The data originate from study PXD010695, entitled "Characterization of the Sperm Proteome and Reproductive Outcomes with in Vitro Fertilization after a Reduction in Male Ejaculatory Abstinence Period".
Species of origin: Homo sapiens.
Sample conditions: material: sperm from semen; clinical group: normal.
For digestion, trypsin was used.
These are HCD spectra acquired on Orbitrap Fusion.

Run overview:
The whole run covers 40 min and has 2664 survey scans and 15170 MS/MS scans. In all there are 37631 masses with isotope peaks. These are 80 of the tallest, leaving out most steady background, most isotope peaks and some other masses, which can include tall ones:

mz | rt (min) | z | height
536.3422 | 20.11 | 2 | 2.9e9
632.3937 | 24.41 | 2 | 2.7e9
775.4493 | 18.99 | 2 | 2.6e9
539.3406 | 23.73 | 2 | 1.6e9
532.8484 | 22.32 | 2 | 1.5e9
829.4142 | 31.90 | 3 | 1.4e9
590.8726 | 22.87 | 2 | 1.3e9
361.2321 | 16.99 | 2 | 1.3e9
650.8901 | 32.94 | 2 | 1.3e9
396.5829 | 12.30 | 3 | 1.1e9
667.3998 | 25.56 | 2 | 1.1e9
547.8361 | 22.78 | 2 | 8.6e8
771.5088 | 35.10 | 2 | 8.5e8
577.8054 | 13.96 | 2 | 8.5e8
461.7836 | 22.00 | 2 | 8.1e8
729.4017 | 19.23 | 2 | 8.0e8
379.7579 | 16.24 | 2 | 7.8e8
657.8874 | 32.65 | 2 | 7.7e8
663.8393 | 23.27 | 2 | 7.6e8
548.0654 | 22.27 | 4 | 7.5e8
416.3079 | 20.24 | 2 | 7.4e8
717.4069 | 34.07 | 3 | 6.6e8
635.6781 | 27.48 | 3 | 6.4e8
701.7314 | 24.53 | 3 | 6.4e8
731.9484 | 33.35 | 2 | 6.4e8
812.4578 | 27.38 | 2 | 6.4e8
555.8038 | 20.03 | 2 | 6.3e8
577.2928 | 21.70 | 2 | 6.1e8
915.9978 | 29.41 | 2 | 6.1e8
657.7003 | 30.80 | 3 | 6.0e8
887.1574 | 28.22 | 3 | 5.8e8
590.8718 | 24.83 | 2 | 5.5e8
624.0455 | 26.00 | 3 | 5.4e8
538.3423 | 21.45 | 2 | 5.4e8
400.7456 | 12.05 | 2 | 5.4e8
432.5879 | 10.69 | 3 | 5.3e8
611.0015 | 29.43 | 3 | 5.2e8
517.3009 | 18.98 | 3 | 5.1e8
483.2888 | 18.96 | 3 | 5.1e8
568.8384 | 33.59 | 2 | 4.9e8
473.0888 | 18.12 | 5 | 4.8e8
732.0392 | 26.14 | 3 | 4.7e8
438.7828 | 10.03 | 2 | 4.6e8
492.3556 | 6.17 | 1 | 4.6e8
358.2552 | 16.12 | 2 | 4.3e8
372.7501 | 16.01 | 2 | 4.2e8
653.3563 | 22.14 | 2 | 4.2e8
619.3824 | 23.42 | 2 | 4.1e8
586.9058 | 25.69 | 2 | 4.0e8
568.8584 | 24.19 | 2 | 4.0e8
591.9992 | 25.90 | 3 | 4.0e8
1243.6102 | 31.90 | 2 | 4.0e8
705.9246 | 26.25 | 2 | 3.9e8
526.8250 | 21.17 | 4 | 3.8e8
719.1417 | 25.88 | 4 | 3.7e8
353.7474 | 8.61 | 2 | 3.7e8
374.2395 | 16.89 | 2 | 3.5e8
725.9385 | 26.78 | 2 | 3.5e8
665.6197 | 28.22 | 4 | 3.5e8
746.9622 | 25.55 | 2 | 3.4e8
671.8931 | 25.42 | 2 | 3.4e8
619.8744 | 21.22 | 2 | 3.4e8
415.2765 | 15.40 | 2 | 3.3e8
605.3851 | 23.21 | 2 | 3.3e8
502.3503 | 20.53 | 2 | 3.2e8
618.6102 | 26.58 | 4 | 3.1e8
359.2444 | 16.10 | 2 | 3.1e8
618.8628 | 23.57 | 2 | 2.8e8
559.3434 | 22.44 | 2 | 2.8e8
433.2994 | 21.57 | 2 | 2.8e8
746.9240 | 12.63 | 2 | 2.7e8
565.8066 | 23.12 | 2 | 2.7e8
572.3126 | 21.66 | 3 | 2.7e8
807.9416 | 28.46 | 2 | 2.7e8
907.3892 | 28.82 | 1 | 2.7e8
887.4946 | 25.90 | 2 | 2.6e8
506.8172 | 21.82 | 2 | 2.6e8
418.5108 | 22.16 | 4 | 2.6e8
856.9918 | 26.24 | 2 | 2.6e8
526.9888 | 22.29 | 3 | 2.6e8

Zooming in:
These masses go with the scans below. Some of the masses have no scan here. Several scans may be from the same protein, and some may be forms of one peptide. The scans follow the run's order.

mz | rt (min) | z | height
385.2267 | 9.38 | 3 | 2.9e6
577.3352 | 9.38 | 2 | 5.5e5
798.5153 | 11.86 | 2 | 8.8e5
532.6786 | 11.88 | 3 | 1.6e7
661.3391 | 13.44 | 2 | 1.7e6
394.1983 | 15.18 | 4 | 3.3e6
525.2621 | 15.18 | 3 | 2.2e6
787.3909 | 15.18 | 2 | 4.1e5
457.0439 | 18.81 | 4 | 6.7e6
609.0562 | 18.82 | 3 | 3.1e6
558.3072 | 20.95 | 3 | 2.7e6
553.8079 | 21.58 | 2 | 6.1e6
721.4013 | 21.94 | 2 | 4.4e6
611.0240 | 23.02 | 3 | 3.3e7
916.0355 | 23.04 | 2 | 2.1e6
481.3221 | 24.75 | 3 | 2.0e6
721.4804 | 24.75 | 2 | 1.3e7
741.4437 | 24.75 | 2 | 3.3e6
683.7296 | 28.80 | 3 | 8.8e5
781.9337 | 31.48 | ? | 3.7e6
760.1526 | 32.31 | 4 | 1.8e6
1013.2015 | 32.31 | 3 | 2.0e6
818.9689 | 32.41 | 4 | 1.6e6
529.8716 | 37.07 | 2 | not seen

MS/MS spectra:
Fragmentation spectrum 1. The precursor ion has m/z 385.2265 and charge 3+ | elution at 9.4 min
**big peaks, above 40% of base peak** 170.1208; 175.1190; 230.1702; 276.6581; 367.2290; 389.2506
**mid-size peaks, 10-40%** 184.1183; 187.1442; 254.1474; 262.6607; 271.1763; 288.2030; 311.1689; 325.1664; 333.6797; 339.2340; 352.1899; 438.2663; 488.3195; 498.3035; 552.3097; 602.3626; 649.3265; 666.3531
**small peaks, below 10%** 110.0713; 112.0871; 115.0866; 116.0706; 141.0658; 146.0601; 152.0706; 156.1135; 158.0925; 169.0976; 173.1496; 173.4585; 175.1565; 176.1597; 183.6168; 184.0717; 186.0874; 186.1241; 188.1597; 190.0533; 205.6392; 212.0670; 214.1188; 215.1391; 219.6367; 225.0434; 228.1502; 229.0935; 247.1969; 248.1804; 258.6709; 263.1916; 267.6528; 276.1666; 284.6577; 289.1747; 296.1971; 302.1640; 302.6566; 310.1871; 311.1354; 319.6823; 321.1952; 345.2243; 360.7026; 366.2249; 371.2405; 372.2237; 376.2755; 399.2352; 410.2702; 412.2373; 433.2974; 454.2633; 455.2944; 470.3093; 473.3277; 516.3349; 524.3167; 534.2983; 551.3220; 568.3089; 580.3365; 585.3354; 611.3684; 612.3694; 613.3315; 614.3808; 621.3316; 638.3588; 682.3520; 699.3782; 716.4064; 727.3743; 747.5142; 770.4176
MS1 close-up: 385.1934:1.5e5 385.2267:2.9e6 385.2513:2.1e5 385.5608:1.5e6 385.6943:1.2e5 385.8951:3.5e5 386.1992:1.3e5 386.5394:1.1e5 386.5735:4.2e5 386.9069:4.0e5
Annotation: 110.07: imm(H), 112.09: imm(R-NH3), 158.09: y(1)-NH3+, 175.12: y(1)+, 184.12: b(1)++, 186.09: int(AN), 186.12: y(3)-H2O++, 187.14: int(TI-CO), 214.12: int(NV), 215.14: int(TI), 219.64: b(2)++, 229.09: int(NN), 230.17: cleaved tag, 267.65: b(3)-H2O++, 271.18: y(2)-NH3+, 276.66: b(3)++, 288.20: y(2)+, 325.17: b(4)-NH3++, 333.68: b(4)++, 339.23: a(1)+, 367.23: b(1)+, 371.24: y(3)-H2O+, 372.22: y(3)-NH3+, 389.25: y(3)+, 410.27: a(2)+, 438.27: b(2)+, 470.31: y(4)-H2O+, 488.32: y(4)+, 524.32: a(3)+, 534.30: b(3)-H2O+, 552.31: b(3)+, 585.34: y(5)-NH3+, 602.36: y(5)+, 638.36: a(4)+, 649.33: b(4)-NH3+, 666.35: b(4)+, 699.38: y(6)-NH3+, 716.41: y(6)+, 770.42: y(7)-NH3+
Best match: [TMT6plex]-HANNVTIR
Reliability: 0.99

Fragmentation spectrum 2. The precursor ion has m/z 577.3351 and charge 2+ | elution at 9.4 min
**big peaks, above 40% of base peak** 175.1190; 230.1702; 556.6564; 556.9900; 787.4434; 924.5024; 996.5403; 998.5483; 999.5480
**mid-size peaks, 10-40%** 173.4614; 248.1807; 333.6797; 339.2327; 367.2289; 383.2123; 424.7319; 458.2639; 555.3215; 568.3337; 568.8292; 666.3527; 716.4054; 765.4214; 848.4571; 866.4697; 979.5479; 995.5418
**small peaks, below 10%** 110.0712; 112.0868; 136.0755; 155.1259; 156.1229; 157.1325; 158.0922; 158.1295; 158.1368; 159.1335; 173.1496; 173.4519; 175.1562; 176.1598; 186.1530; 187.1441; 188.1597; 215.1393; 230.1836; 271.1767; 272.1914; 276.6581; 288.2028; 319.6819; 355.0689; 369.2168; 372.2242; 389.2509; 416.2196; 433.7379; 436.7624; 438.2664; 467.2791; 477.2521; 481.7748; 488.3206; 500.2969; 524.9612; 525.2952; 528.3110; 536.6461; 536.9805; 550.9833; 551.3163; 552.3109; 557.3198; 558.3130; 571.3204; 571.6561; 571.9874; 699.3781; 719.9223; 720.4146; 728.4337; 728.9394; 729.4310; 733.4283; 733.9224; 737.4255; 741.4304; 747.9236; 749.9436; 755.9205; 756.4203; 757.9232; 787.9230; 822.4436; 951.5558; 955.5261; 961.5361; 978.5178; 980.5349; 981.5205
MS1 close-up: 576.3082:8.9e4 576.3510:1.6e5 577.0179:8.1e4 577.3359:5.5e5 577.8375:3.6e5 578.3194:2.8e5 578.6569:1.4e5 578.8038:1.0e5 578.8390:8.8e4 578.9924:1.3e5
The same neutral mass as scan 1, in a different charge state and at about the same time. The peaks in common include scan 1's b(3)+, b(4)+, b(4)++, y(1)+, y(2)+, y(3)+, y(4)+ and y(6)+.
Annotation: 110.07: imm(H), 112.09: imm(R-NH3), 158.09: y(1)-NH3+, 175.12: y(1)+, 230.17: cleaved tag, 271.18: y(2)-NH3+, 288.20: y(2)+, 333.68: b(4)++, 339.23: a(1)+, 367.23: b(1)+, 372.22: y(3)-NH3+, 383.21: b(5)++, 389.25: y(3)+, 424.73: b(6)-H2O++, 433.74: b(6)++, 438.27: b(2)+, 488.32: y(4)+, 552.31: b(3)+, 568.33: prec-H2O++, 666.35: b(4)+, 699.38: y(6)-NH3+, 716.41: y(6)+, 737.43: a(5)+, 765.42: b(5)+, 787.44: y(7)+, 848.46: b(6)-H2O+, 866.47: b(6)+, 951.56: a(7)+, 961.54: b(7)-H2O+, 979.55: b(7)+
Best match: [TMT6plex]-HANNVTIR
Reliability: 0.99

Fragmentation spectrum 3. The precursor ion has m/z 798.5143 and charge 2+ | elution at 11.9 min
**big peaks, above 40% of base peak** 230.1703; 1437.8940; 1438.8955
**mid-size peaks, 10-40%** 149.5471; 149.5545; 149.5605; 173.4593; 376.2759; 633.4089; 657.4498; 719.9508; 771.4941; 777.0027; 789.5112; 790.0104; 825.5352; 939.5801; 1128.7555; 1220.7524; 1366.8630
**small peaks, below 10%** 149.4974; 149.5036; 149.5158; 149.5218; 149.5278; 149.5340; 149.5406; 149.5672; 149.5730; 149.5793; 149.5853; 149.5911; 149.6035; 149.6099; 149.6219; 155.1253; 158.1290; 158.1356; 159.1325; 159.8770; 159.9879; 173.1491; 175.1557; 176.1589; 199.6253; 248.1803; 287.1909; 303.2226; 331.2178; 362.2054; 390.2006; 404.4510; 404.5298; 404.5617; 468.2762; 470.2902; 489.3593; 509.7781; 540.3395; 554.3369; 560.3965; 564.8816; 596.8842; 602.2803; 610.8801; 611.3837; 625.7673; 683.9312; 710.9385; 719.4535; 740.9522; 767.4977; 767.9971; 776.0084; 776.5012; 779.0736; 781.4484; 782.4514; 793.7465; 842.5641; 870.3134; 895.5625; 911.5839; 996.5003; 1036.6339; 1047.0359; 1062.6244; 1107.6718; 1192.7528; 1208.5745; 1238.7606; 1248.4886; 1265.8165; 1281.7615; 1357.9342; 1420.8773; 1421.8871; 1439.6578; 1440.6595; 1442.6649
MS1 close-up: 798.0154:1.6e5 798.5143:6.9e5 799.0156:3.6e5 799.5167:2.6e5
Annotation: 230.17: cleaved tag, 303.22: a(1)+, 331.22: b(1)+, 376.28: y(1)+, 468.28: b(2)+, 470.29: b(4)++, 489.36: y(2)+, 554.34: b(6)++, 560.40: y(3)+, 564.88: y(6)++, 610.88: b(7)++, 611.38: b(7)++ 13C, 633.41: y(7)++, 657.45: y(4)+, 771.49: y(5)+, 789.51: prec-H2O++, 790.01: prec-H2O++ 13C, 825.54: b(3)+, 911.58: a(4)+, 939.58: b(4)+, 1036.63: b(5)+, 1107.67: b(6)+, 1128.76: y(6)+, 1192.75: a(7)+, 1220.75: b(7)+, 1265.82: y(7)+
Best match: [TMT6plex]-THK[TMT6plex]NPALK[TMT6plex]
Reliability: 0.99

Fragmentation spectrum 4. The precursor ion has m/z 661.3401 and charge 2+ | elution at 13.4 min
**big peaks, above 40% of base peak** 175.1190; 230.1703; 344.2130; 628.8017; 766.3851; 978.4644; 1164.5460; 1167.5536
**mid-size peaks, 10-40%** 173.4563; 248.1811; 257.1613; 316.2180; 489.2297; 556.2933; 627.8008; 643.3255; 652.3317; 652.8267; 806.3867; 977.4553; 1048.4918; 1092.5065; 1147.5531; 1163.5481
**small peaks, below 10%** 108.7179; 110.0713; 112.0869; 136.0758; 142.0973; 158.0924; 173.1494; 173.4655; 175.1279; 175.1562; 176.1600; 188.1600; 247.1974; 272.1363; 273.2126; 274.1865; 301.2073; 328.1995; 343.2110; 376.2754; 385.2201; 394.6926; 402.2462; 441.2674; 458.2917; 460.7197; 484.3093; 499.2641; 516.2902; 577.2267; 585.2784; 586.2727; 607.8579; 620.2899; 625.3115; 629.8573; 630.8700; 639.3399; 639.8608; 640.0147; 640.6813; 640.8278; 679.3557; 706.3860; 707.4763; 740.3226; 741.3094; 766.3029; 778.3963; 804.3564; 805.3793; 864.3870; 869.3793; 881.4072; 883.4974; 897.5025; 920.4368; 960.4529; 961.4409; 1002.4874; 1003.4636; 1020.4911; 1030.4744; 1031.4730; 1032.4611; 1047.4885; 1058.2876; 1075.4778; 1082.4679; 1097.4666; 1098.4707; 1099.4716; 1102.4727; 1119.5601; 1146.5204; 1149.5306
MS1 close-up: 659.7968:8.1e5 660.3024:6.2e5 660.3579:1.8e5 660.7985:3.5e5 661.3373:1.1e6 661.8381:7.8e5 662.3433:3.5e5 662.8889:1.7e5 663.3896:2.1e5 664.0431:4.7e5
Annotation: 112.09: imm(R-NH3), 136.08: imm(Y), 158.09: y(1)-NH3+, 175.12: y(1)+, 230.17: cleaved tag, 257.16: y(2)-NH3+, 274.19: y(2)+, 316.22: a(1)+, 328.20: y(3)-NH3+, 344.21: b(1)+, 385.22: y(4)-NH3+, 402.25: y(4)+, 441.27: b(2)+, 499.26: y(5)-NH3+, 516.29: y(5)+, 556.29: b(3)+, 577.23: int(PDSYN), 625.31: b(4)-H2O+, 643.33: b(4)+, 652.33: prec-H2O++, 652.83: prec-NH3++, 679.36: y(6)+, 766.39: y(7)+, 778.40: a(5)+, 806.39: b(5)+, 864.39: y(8)-NH3+, 881.41: y(8)+, 920.44: b(6)+, 960.45: y(9)-H2O+, 961.44: y(9)-NH3+, 977.46: b(7)+, 978.46: y(9)+, 1020.49: a(8)+, 1030.47: b(8)-H2O+, 1031.47: b(8)-NH3+, 1048.49: b(8)+, 1119.56: a(9)+, 1147.55: b(9)+
Best match: [TMT6plex]-NPDSYNGAVR
Reliability: 0.99

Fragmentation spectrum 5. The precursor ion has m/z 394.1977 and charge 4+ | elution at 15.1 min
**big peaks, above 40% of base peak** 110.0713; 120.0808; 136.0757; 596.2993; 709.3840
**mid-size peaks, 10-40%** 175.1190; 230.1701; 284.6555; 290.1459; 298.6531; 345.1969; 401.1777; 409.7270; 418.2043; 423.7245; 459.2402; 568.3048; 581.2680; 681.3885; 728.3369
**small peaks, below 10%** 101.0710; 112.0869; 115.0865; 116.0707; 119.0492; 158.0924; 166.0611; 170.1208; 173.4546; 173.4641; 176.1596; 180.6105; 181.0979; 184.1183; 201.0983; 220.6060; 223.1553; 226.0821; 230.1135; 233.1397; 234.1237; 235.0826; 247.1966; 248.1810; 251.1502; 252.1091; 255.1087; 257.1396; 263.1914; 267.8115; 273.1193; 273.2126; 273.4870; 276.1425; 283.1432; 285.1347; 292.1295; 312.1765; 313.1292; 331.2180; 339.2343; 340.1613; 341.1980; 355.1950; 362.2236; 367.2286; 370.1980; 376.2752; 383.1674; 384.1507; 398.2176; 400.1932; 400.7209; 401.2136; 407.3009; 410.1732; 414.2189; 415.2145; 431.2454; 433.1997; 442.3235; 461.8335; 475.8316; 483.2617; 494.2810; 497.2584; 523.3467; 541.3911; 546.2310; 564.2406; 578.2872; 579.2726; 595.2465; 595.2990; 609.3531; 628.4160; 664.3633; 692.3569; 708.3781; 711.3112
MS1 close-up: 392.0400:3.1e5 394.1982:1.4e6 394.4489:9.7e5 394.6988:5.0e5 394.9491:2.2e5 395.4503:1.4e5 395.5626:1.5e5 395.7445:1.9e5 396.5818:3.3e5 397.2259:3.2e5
Annotation: 101.07: imm(Q), 110.07: imm(H), 112.09: imm(R-NH3), 120.08: imm(F), 136.08: imm(Y), 158.09: y(1)-NH3+, 175.12: y(1)+, 223.16: int(HL-CO), 230.17: cleaved tag, 251.15: int(HL), 252.11: int(NH), 257.14: int(HF-CO), 273.12: y(2)-NH3+, 285.13: int(HF), 290.15: y(2)+, 292.13: int(YQ), 298.65: b(3)++, 345.20: b(1)+, 355.20: b(4)++, 398.22: int(LHF), 400.19: y(3)-H2O+, 401.18: y(3)-NH3+, 415.21: b(5)-NH3++, 418.20: y(3)+, 423.72: b(5)++, 431.25: a(2)+, 433.20: y(6)++, 459.24: b(2)+, 497.26: b(6)++, 564.24: y(4)-NH3+, 568.30: a(3)+, 578.29: b(3)-H2O+, 579.27: b(3)-NH3+, 581.27: y(4)+, 596.30: b(3)+, 681.39: a(4)+, 692.36: b(4)-NH3+, 709.38: b(4)+, 711.31: y(5)-NH3+, 728.34: y(5)+
Best match: [TMT6plex]-DNHLHFYQDR
Reliability: 0.99

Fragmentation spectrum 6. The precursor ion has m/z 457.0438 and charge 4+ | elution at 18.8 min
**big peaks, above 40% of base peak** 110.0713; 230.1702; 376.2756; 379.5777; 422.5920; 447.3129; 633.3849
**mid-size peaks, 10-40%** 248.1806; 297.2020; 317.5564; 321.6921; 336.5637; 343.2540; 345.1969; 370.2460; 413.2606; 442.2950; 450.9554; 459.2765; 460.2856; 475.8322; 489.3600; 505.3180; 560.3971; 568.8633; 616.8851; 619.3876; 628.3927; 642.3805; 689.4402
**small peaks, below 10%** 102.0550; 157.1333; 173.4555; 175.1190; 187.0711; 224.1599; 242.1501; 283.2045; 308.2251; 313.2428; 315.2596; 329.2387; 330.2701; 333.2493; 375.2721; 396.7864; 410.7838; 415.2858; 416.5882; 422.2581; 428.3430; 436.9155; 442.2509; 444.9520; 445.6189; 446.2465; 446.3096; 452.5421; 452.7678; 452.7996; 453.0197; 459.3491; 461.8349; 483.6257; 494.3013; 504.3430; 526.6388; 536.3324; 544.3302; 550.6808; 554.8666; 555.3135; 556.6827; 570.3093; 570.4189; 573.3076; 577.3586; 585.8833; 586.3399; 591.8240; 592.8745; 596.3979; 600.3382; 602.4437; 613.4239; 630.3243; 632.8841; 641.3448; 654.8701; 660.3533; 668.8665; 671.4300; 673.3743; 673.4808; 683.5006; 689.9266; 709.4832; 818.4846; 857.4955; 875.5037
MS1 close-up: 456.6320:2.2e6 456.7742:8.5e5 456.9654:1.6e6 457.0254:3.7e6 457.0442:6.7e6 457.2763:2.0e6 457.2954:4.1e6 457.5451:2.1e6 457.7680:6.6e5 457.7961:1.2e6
Annotation: 102.06: imm(E), 110.07: imm(H), 187.07: int(GE), 224.16: y(2)++, 230.17: cleaved tag, 297.20: b(3)++, 315.26: a(1)+, 317.56: b(4)+++, 336.56: b(5)+++, 343.25: b(1)+, 376.28: y(1)+, 379.58: b(6)+++, 415.29: int(K[TMT6plex]G), 422.59: b(7)+++, 428.34: a(2)+, 447.31: y(2)+, 452.54: prec-H2O++++, 460.29: b(8)+++, 475.83: b(4)++, 504.34: b(5)++, 544.33: int(K[TMT6plex]GE), 560.40: y(3)+, 568.86: b(6)++, 616.89: y(7)++, 633.38: b(7)++, 671.43: y(4)-H2O+, 673.37: int(K[TMT6plex]GEE), 689.44: y(4)+, 689.93: b(8)++, 818.48: y(5)+, 857.50: y(6)-H2O+, 875.50: y(6)+
Best match: [TMT6plex]-ILHK[TMT6plex]GEELAK[TMT6plex]
Reliability: 0.99

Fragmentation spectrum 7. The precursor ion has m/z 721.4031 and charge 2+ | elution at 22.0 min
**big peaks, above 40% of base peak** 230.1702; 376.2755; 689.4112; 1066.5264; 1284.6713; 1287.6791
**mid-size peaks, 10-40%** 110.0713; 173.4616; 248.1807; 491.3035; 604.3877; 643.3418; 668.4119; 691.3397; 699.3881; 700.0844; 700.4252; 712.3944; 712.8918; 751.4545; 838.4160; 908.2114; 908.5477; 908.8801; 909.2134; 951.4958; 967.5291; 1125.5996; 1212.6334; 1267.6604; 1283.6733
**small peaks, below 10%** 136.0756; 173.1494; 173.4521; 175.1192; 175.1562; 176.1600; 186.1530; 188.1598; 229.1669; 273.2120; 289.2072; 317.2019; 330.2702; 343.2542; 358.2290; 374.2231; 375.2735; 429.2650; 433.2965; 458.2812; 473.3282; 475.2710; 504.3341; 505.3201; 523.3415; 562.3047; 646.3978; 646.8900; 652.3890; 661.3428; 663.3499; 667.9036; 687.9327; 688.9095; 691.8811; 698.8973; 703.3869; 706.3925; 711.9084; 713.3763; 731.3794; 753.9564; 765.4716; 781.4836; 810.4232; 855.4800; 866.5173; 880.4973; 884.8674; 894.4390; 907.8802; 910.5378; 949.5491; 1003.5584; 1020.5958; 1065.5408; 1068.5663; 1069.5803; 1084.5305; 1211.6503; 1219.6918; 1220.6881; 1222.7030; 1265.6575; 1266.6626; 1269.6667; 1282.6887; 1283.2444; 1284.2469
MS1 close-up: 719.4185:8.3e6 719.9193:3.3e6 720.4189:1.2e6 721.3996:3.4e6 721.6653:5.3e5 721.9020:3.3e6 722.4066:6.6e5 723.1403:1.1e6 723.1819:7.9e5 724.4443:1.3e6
Annotation: 230.17: cleaved tag, 289.21: a(1)+, 317.20: b(1)+, 374.22: b(2)+, 376.28: y(1)+, 475.27: b(3)+, 491.30: y(2)+, 562.30: b(4)+, 604.39: y(3)+, 663.35: a(5)+, 691.34: b(5)+, 712.39: prec-H2O++, 712.89: prec-NH3++, 751.45: y(4)+, 810.42: a(6)+, 838.42: b(6)+, 880.50: y(5)+, 951.50: b(7)+, 967.53: y(6)+, 1066.53: b(8)+, 1125.60: y(8)+
Best match: [TMT6plex]-SGTSEFLN[Deamidated]K[TMT6plex]
Reliability: 0.99

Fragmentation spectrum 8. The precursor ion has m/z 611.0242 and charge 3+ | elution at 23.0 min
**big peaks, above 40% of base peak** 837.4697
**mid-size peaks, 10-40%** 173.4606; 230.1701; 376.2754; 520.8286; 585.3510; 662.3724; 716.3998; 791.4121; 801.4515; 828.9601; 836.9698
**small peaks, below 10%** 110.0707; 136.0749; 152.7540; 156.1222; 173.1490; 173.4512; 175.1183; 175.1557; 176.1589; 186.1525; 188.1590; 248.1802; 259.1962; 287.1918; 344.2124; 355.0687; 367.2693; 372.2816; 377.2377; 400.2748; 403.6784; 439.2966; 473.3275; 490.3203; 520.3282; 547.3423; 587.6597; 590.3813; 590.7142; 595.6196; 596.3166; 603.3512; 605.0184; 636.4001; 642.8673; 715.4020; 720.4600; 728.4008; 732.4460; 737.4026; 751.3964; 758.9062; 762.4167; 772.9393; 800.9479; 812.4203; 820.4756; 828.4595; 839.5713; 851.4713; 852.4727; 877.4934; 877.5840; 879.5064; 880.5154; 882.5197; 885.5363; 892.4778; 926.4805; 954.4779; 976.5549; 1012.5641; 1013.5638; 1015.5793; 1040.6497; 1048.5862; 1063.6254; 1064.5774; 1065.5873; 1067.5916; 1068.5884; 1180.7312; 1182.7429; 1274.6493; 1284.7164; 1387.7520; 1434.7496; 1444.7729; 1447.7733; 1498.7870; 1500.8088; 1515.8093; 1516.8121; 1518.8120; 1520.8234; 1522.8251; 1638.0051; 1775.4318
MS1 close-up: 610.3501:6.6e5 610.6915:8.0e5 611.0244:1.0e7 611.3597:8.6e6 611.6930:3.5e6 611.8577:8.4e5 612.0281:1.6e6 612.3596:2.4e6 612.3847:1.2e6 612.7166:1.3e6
Annotation: 136.07: imm(Y), 230.17: cleaved tag, 259.20: a(1)+, 287.19: b(1)+, 367.27: y(2)++, 372.28: a(2)+, 376.28: y(1)+, 400.27: b(2)+, 439.30: y(4)++, 520.83: y(5)++, 547.34: b(3)+, 585.35: y(6)++, 605.02: prec-H2O+++, 642.87: y(7)++, 662.37: b(4)+, 716.40: y(8)++, 728.40: b(9)++, 772.94: y(9)++, 791.41: b(5)+, 877.58: y(4)+, 926.48: a(6)+, 954.48: b(6)+, 1040.65: y(5)+, 1284.72: y(7)+
Best match: [TMT6plex]-GLFDEYGSK[TMT6plex]K[TMT6plex]
Reliability: 0.99

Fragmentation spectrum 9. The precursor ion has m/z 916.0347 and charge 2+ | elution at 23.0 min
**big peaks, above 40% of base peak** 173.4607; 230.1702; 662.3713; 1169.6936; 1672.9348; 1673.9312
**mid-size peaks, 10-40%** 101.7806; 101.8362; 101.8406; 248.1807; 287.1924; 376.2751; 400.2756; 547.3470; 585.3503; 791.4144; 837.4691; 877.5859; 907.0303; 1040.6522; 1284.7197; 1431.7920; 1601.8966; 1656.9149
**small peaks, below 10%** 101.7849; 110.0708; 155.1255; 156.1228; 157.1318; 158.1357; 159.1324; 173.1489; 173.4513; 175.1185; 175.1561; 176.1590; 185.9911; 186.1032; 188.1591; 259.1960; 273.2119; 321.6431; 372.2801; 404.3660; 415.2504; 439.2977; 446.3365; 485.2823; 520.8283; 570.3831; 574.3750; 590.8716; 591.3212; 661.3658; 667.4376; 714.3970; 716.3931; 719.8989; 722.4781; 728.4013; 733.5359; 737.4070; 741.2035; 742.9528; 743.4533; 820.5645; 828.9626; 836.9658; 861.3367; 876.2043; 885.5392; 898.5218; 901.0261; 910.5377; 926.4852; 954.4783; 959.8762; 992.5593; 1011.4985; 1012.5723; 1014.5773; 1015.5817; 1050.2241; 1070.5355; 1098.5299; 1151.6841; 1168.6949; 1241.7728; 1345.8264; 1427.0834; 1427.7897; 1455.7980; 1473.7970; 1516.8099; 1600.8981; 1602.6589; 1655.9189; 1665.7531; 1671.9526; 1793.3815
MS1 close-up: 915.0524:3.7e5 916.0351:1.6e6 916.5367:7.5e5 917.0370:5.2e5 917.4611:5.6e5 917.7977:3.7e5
Same neutral mass as scan 8, in a different charge state and at about the same time. The peaks in common include scan 8's b(9)++, y(1)+, y(4)+, y(5)+, y(5)++, y(6)++, y(7)+ and y(8)++.
Annotation: 230.17: cleaved tag, 259.20: a(1)+, 287.19: b(1)+, 372.28: a(2)+, 376.28: y(1)+, 400.28: b(2)+, 520.83: y(5)++, 547.35: b(3)+, 585.35: y(6)++, 662.37: b(4)+, 716.39: y(8)++, 728.40: b(9)++, 733.54: y(2)+, 791.41: b(5)+, 820.56: y(3)+, 877.59: y(4)+, 907.03: prec-H2O++, 926.49: a(6)+, 954.48: b(6)+, 1011.50: b(7)+, 1040.65: y(5)+, 1070.54: a(8)+, 1098.53: b(8)+, 1151.68: y(6)-H2O+, 1169.69: y(6)+, 1284.72: y(7)+, 1427.79: a(9)+, 1431.79: y(8)+, 1455.80: b(9)+
Best match: [TMT6plex]-GLFDEYGSK[TMT6plex]K[TMT6plex]
Reliability: 0.99

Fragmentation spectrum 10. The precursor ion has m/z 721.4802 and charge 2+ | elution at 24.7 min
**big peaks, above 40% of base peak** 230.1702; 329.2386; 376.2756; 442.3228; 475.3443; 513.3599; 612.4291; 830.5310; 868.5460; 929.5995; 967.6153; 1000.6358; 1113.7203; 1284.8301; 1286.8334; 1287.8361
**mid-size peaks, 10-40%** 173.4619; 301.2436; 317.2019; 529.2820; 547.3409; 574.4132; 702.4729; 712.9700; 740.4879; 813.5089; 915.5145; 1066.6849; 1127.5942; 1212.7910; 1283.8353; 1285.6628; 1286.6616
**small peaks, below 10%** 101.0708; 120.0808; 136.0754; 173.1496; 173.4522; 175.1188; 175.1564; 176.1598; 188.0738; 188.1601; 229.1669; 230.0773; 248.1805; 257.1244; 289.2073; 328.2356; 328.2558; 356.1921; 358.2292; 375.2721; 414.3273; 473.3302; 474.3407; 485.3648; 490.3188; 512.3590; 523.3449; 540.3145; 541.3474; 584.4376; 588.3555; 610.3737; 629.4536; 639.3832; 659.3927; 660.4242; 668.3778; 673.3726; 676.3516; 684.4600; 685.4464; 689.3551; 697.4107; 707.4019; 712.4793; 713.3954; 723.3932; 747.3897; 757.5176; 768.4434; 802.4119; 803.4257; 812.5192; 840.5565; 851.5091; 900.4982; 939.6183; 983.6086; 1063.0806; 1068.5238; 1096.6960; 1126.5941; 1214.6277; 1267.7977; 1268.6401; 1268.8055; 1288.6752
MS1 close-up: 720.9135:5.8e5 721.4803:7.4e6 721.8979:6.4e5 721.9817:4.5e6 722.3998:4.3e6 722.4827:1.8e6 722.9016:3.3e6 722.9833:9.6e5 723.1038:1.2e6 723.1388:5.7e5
Annotation: 101.07: imm(Q), 230.17: cleaved tag, 257.12: int(QQ), 301.24: a(1)+, 329.24: b(1)+, 356.19: int(VQQ), 376.28: y(1)+, 414.33: a(2)+, 442.32: b(2)+, 475.34: y(2)+, 485.36: a(3)+, 513.36: b(3)+, 574.41: y(3)+, 584.44: a(4)+, 612.43: b(4)+, 684.46: y(4)-H2O+, 685.45: y(4)-NH3+, 702.47: y(4)+, 712.48: prec-H2O++, 712.97: prec-NH3++, 740.49: b(5)+, 813.51: y(5)-NH3+, 830.53: y(5)+, 840.56: a(6)+, 868.55: b(6)+, 929.60: y(6)+, 939.62: a(7)+, 967.62: b(7)+, 983.61: y(7)-NH3+, 1000.64: y(7)+, 1066.68: b(8)+, 1096.70: y(8)-NH3+, 1113.72: y(8)+
Best match: [TMT6plex]-VLAVQQVVK[TMT6plex]
Reliability: 0.99
Probable co-eluting peptide: [TMT6plex]-SPDFASSFK[TMT6plex], charge 2, m/z 722.40; its peaks: 523.34: y(2)+, 529.28: b(3)+, 610.37: y(3)+, 676.35: b(4)+, 697.41: y(4)+, 747.39: b(5)+, 768.44: y(5)+, 915.51: y(6)+, 1068.52: b(8)+, 1127.59: y(8)+

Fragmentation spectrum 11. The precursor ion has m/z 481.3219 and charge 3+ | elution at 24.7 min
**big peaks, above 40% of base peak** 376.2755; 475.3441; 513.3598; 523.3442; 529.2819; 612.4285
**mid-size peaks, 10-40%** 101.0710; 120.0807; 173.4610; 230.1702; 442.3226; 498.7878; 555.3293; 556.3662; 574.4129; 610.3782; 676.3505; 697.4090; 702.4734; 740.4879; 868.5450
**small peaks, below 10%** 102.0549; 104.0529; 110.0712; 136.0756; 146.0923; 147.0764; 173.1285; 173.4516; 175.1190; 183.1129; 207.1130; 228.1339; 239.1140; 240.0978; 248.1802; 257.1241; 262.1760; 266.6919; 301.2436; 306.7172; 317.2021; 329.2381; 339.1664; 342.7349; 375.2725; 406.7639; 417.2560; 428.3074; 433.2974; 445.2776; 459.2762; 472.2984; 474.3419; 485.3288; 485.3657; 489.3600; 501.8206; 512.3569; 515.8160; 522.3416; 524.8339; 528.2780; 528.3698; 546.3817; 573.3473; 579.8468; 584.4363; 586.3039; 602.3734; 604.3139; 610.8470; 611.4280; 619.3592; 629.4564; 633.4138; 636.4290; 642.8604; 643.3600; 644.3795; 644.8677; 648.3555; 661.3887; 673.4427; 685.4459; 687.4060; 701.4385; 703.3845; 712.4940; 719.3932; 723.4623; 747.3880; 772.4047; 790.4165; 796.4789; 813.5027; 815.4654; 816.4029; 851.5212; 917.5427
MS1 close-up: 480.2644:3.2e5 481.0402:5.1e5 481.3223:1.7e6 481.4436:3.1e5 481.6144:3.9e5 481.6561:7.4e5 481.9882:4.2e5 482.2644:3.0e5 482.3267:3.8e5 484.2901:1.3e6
Same neutral mass as scan 10, at another charge and at about the same time. The peaks in common include that scan's b(3)+, b(4)+, b(5)+, b(6)+, y(1)+, y(2)+, y(3)+ and y(4)+.
Annotation: 101.07: imm(Q), 228.13: int(VQ), 230.17: cleaved tag, 257.12: int(QQ), 301.24: a(1)+, 329.24: b(1)+, 376.28: y(1)+, 442.32: b(2)+, 475.34: y(2)+, 485.37: a(3)+, 513.36: b(3)+, 574.41: y(3)+, 584.44: a(4)+, 612.43: b(4)+, 685.45: y(4)-NH3+, 702.47: y(4)+, 712.49: a(5)+, 723.46: b(5)-NH3+, 740.49: b(5)+, 813.50: y(5)-NH3+, 851.52: b(6)-NH3+, 868.55: b(6)+
Best match: [TMT6plex]-VLAVQQVVK[TMT6plex]
Reliability: 0.99

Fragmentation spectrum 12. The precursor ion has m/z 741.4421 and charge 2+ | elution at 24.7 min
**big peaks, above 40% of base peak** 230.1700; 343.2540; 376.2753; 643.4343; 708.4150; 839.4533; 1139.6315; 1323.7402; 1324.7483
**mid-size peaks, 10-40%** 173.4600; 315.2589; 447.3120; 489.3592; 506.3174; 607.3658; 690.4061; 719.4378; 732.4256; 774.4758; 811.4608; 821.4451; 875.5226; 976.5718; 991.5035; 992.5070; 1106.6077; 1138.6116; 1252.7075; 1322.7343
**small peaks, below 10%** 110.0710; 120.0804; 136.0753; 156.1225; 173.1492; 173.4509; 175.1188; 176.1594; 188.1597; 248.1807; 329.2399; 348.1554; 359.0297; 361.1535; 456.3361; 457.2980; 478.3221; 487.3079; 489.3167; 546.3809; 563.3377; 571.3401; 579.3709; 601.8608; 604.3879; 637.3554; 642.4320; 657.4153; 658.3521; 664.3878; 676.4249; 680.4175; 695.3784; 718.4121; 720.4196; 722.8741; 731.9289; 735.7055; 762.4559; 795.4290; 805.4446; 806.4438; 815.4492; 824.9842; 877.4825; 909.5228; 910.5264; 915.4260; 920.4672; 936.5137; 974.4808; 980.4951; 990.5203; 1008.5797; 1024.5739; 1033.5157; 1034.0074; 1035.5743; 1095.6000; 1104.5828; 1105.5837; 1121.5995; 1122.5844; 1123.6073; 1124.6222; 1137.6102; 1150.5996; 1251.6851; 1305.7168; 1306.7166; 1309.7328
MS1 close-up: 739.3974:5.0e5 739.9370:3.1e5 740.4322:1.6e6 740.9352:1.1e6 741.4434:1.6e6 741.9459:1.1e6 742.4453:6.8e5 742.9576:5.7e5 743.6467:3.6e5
Annotation: 136.08: imm(Y), 230.17: cleaved tag, 315.26: a(1)+, 343.25: b(1)+, 376.28: y(1)+, 447.31: y(2)+, 478.32: a(2)+, 506.32: b(2)+, 546.38: y(3)+, 579.37: a(3)+, 607.37: b(3)+, 643.43: y(4)+, 680.42: a(4)+, 690.41: b(4)-H2O+, 708.42: b(4)+, 774.48: y(5)+, 811.46: a(5)+, 821.45: b(5)-H2O+, 839.45: b(5)+, 875.52: y(6)+, 936.51: b(6)+, 976.57: y(7)+, 1035.57: b(7)+, 1106.61: b(8)+, 1139.63: y(8)+
Best match: [TMT6plex]-LYTTMPVAK[TMT6plex]
Reliability: 0.99
Probable co-eluting peptide: [TMT6plex]-INNFSADIK[TMT6plex], charge 2, m/z 740.43; its peaks: 457.30: b(2)+, 489.36: y(2)+, 571.34: b(3)+, 604.39: y(3)+, 718.41: b(4)+, 762.46: y(5)+, 805.44: b(5)+, 909.52: y(6)+, 991.50: b(7)+, 1104.58: b(8)+, 1137.61: y(8)+

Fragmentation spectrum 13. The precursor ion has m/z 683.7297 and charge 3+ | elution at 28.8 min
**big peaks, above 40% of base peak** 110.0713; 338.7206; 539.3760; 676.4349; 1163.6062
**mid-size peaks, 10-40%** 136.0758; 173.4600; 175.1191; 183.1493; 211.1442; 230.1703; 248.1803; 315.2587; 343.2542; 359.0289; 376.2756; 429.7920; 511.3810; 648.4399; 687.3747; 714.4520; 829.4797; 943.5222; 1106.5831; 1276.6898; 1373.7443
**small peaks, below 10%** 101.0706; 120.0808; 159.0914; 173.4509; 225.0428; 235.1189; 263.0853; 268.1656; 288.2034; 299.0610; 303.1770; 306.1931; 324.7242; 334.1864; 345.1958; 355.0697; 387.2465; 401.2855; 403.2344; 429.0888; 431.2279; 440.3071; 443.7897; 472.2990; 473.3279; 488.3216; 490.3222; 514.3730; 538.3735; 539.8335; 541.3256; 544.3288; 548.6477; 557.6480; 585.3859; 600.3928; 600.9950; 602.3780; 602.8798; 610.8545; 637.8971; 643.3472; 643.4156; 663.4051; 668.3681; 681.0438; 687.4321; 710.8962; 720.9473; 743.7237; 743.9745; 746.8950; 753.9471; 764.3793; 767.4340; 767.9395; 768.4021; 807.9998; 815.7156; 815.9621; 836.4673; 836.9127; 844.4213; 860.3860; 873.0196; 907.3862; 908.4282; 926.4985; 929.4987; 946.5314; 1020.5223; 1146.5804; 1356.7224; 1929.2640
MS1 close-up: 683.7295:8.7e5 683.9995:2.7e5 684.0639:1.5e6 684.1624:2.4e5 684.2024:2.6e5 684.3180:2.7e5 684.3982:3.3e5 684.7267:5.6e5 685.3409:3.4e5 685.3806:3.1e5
Annotation: 110.07: imm(H), 136.08: imm(Y), 175.12: y(1)+, 183.15: int(PI-CO), 211.14: int(PI), 230.17: cleaved tag, 235.12: int(HP), 268.17: int(PIG), 288.20: y(2)+, 315.26: a(1)+, 334.19: int(PVH), 338.72: b(4)++, 343.25: b(1)+, 387.25: b(5)++, 401.29: y(3)+, 431.23: int(PIGY), 440.31: b(2)+, 443.79: b(6)++, 472.30: b(7)++, 511.38: a(3)+, 514.37: y(4)+, 539.38: b(3)+, 544.33: int(PVHPI), 610.85: b(9)++, 643.42: y(5)+, 648.44: a(4)+, 668.37: b(10)++, 676.43: b(4)+, 687.37: y(12)++, 714.45: y(6)+, 746.90: y(13)-H2O++, 768.40: b(12)++, 829.48: y(7)+, 926.50: y(8)-NH3+, 943.52: y(8)+, 1106.58: y(9)+, 1146.58: y(10)-NH3+, 1163.61: y(10)+, 1276.69: y(11)+, 1356.72: y(12)-NH3+, 1373.74: y(12)+
Best match: [TMT6plex]-IPVHPIGYNDAEILLR
Reliability: 0.99

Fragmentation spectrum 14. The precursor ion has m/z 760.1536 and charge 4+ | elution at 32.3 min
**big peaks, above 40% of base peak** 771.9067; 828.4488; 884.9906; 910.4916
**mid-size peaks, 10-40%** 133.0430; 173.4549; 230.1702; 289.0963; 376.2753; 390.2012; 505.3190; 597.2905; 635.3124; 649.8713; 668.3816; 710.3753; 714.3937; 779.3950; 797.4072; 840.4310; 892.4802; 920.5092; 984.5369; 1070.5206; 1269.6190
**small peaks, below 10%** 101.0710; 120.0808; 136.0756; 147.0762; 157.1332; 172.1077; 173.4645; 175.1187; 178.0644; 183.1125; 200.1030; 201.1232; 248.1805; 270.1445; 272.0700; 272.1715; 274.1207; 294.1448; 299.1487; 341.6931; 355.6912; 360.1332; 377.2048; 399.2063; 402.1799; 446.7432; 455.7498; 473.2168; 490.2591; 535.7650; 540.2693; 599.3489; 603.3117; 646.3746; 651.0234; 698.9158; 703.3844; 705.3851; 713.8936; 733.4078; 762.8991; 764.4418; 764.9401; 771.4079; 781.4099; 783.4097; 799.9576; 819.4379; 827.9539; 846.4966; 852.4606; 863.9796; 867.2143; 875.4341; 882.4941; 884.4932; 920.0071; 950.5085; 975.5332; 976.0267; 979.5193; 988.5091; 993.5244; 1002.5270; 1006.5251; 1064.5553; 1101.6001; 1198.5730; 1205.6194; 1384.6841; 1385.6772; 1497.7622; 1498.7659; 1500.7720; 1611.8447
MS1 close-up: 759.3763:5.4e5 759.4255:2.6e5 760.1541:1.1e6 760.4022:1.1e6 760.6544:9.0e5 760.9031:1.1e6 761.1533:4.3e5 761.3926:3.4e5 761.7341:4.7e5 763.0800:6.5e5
Annotation: 101.07: imm(Q), 133.04: imm(C(cam)), 136.08: imm(Y), 172.11: int(QA-CO), 183.11: int(IS-H2O), 200.10: int(QA), 201.12: int(IS), 230.17: cleaved tag, 274.12: int(LC[Carbamidomethyl]), 289.10: int(C[Carbamidomethyl]Q), 360.13: int(C[Carbamidomethyl]QA), 376.28: y(1)+, 377.20: b(1)+, 402.18: int(LC[Carbamidomethyl]Q), 473.22: int(LC[Carbamidomethyl]QA), 505.32: y(2)+, 540.27: b(2)+, 597.29: b(3)+, 599.35: y(6)++, 646.37: b(4)-CH4SO+, 649.87: y(7)++, 668.38: y(3)+, 703.38: int(DETK[TMT6plex]), 705.39: y(8)-H2O++, 710.38: b(4)+, 714.39: y(8)++, 733.41: b(5)-CH4SO+, 762.90: y(9)-H2O++, 771.91: y(9)++, 779.40: b(5)-H2O+, 783.41: y(4)+, 797.41: b(5)+, 819.44: y(10)-H2O++, 828.45: y(10)++, 840.43: y(5)+, 846.50: b(6)-CH4SO+, 882.49: a(6)+, 884.99: y(11)++, 892.48: b(6)-H2O+, 910.49: b(6)+, 920.51: y(12)++, 975.53: y(13)-H2O++, 976.03: y(13)-NH3++, 984.54: y(13)++, 1006.53: b(7)-CH4SO+, 1064.56: y(14)++, 1070.52: b(7)+, 1198.57: b(8)+, 1205.62: b(9)-CH4SO+, 1269.62: b(9)+
Best match: [TMT6plex]-M[Oxidation]YGISLC[Carbamidomethyl]QAILDETK[TMT6plex]GDYEK[TMT6plex]
Reliability: 0.99

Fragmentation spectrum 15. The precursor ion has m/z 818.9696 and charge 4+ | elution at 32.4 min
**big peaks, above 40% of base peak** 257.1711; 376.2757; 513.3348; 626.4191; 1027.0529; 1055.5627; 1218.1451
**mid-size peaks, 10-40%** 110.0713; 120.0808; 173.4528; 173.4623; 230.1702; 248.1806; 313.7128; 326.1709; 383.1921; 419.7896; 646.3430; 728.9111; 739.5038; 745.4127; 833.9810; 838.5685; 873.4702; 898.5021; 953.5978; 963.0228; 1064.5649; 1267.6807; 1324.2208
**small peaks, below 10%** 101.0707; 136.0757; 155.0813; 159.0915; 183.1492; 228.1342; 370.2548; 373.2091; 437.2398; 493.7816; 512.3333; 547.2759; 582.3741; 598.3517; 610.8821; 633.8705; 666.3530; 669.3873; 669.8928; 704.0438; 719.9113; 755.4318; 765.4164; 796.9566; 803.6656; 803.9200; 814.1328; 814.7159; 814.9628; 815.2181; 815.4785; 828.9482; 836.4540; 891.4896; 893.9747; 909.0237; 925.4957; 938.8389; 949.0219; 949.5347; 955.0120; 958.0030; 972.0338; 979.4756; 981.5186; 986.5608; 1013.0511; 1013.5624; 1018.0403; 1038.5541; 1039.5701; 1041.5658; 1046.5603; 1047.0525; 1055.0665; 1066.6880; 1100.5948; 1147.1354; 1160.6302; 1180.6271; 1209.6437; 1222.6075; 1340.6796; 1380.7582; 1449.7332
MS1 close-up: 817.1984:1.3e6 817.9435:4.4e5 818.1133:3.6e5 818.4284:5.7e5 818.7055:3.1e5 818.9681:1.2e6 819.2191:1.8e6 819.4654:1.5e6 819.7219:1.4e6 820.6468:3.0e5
Annotation: 101.07: imm(Q), 110.07: imm(H), 155.08: int(GP), 228.13: int(VQ), 230.17: cleaved tag, 257.17: y(2)++, 313.71: y(3)++, 326.17: int(PLD), 370.25: y(4)++, 376.28: y(1)+, 383.19: int(GPLD), 419.79: y(5)++, 513.33: y(2)+, 547.28: b(3)+, 582.37: y(8)++, 610.88: y(9)++, 626.42: y(3)+, 646.34: b(4)+, 719.91: b(11)-H2O++, 728.91: b(11)++, 739.50: y(4)+, 745.41: b(5)+, 814.72: prec-NH3++++, 814.96: prec-NH3++++ 13C, 815.22: prec-NH3++++ 13C2, 833.98: b(13)++, 838.57: y(5)+, 873.47: b(6)+, 898.50: b(14)++, 909.02: y(14)++, 953.60: y(6)+, 963.02: b(15)++, 986.56: b(7)+, 1018.04: b(16)-H2O++, 1027.05: b(16)++, 1046.56: b(17)-H2O++, 1047.05: b(17)-NH3++, 1055.56: b(17)++, 1066.69: y(7)+, 1100.59: b(8)+, 1160.63: b(19)++, 1218.15: b(20)++, 1267.68: b(21)++, 1324.22: b(22)++, 1380.76: b(23)++
Best match: [TMT6plex]-GMEVVQLNLSRPIEEQGPLDVIIHK[TMT6plex]
Reliability: 0.99

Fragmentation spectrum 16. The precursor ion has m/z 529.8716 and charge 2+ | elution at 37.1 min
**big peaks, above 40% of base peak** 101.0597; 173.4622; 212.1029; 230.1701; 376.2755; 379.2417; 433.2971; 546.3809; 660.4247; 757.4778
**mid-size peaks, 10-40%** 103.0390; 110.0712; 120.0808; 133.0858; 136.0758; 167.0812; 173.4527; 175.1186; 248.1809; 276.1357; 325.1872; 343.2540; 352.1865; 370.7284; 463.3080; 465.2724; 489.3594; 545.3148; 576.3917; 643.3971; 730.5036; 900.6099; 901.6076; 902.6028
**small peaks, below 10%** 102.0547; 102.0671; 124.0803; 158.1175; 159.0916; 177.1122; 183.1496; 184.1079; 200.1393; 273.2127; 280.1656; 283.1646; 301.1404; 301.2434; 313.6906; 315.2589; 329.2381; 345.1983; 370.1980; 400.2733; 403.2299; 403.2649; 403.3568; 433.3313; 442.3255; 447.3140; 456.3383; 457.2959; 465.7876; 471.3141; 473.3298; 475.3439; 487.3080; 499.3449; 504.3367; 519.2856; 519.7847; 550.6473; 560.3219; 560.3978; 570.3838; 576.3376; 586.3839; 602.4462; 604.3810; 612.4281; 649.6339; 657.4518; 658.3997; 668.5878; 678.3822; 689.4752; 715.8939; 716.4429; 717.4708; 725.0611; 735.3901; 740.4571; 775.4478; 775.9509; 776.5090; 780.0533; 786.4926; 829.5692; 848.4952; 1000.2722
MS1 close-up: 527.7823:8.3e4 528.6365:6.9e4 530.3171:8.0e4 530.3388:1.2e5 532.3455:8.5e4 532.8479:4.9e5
Annotation: none
Best match: unassigned

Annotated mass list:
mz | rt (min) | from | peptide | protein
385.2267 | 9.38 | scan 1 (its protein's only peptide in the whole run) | [TMT6plex]-HANNVTIR | CCDC146 (rests on one peptide)
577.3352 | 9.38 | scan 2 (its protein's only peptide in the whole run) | [TMT6plex]-HANNVTIR | CCDC146 (rests on one peptide)
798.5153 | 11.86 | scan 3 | [TMT6plex]-THK[TMT6plex]NPALK[TMT6plex] | CAP1
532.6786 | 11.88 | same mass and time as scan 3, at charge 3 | [TMT6plex]-THK[TMT6plex]NPALK[TMT6plex] | CAP1
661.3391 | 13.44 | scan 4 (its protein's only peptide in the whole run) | [TMT6plex]-NPDSYNGAVR | NUDCD3 (rests on one peptide)
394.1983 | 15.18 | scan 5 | [TMT6plex]-DNHLHFYQDR | AFAP1L2
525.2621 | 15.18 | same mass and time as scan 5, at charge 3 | [TMT6plex]-DNHLHFYQDR | AFAP1L2
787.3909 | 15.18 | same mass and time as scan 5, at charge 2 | [TMT6plex]-DNHLHFYQDR | AFAP1L2
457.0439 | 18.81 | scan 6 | [TMT6plex]-ILHK[TMT6plex]GEELAK[TMT6plex] | AFAP1L2
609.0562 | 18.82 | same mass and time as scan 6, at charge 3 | [TMT6plex]-ILHK[TMT6plex]GEELAK[TMT6plex] | AFAP1L2
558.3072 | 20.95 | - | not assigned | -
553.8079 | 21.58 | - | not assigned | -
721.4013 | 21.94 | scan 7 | [TMT6plex]-SGTSEFLN[Deamidated]K[TMT6plex] | HSP90B1
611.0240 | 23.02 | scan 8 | [TMT6plex]-GLFDEYGSK[TMT6plex]K[TMT6plex] | HSP90B1 (or a close relative)
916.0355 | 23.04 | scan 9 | [TMT6plex]-GLFDEYGSK[TMT6plex]K[TMT6plex] | HSP90B1 (or a close relative)
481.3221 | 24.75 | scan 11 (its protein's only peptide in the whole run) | [TMT6plex]-VLAVQQVVK[TMT6plex] | IZUMO3 (rests on one peptide)
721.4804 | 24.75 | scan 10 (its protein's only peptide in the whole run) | [TMT6plex]-VLAVQQVVK[TMT6plex] | IZUMO3 (rests on one peptide)
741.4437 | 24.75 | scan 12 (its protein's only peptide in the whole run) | [TMT6plex]-LYTTMPVAK[TMT6plex] | EIF3L (rests on one peptide)
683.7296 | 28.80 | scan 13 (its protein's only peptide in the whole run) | [TMT6plex]-IPVHPIGYNDAEILLR | NAALAD2 (rests on one peptide)
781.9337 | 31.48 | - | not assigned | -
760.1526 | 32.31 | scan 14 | [TMT6plex]-M[Oxidation]YGISLC[Carbamidomethyl]QAILDETK[TMT6plex]GDYEK[TMT6plex] | ANXA1
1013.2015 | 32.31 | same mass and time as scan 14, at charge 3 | [TMT6plex]-M[Oxidation]YGISLC[Carbamidomethyl]QAILDETK[TMT6plex]GDYEK[TMT6plex] | ANXA1
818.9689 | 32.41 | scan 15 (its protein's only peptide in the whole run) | [TMT6plex]-GMEVVQLNLSRPIEEQGPLDVIIHK[TMT6plex] | ITPK1 (rests on one peptide)
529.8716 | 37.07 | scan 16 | not assigned | -

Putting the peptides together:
- Scans 5 and 6: 2 peptides of Actin filament-associated protein 1-like 2 (AFAP1L2, Q8N4X5). These scans cover residues 377-386 and 417-426 of its 818 residues.
- Scans 7, 8 and 9: 2 peptides of Endoplasmin (HSP90B1, P14625). These scans cover residues 169-177 and 396-405 of its 803 residues. 1 of the peptides could also come from a close relative.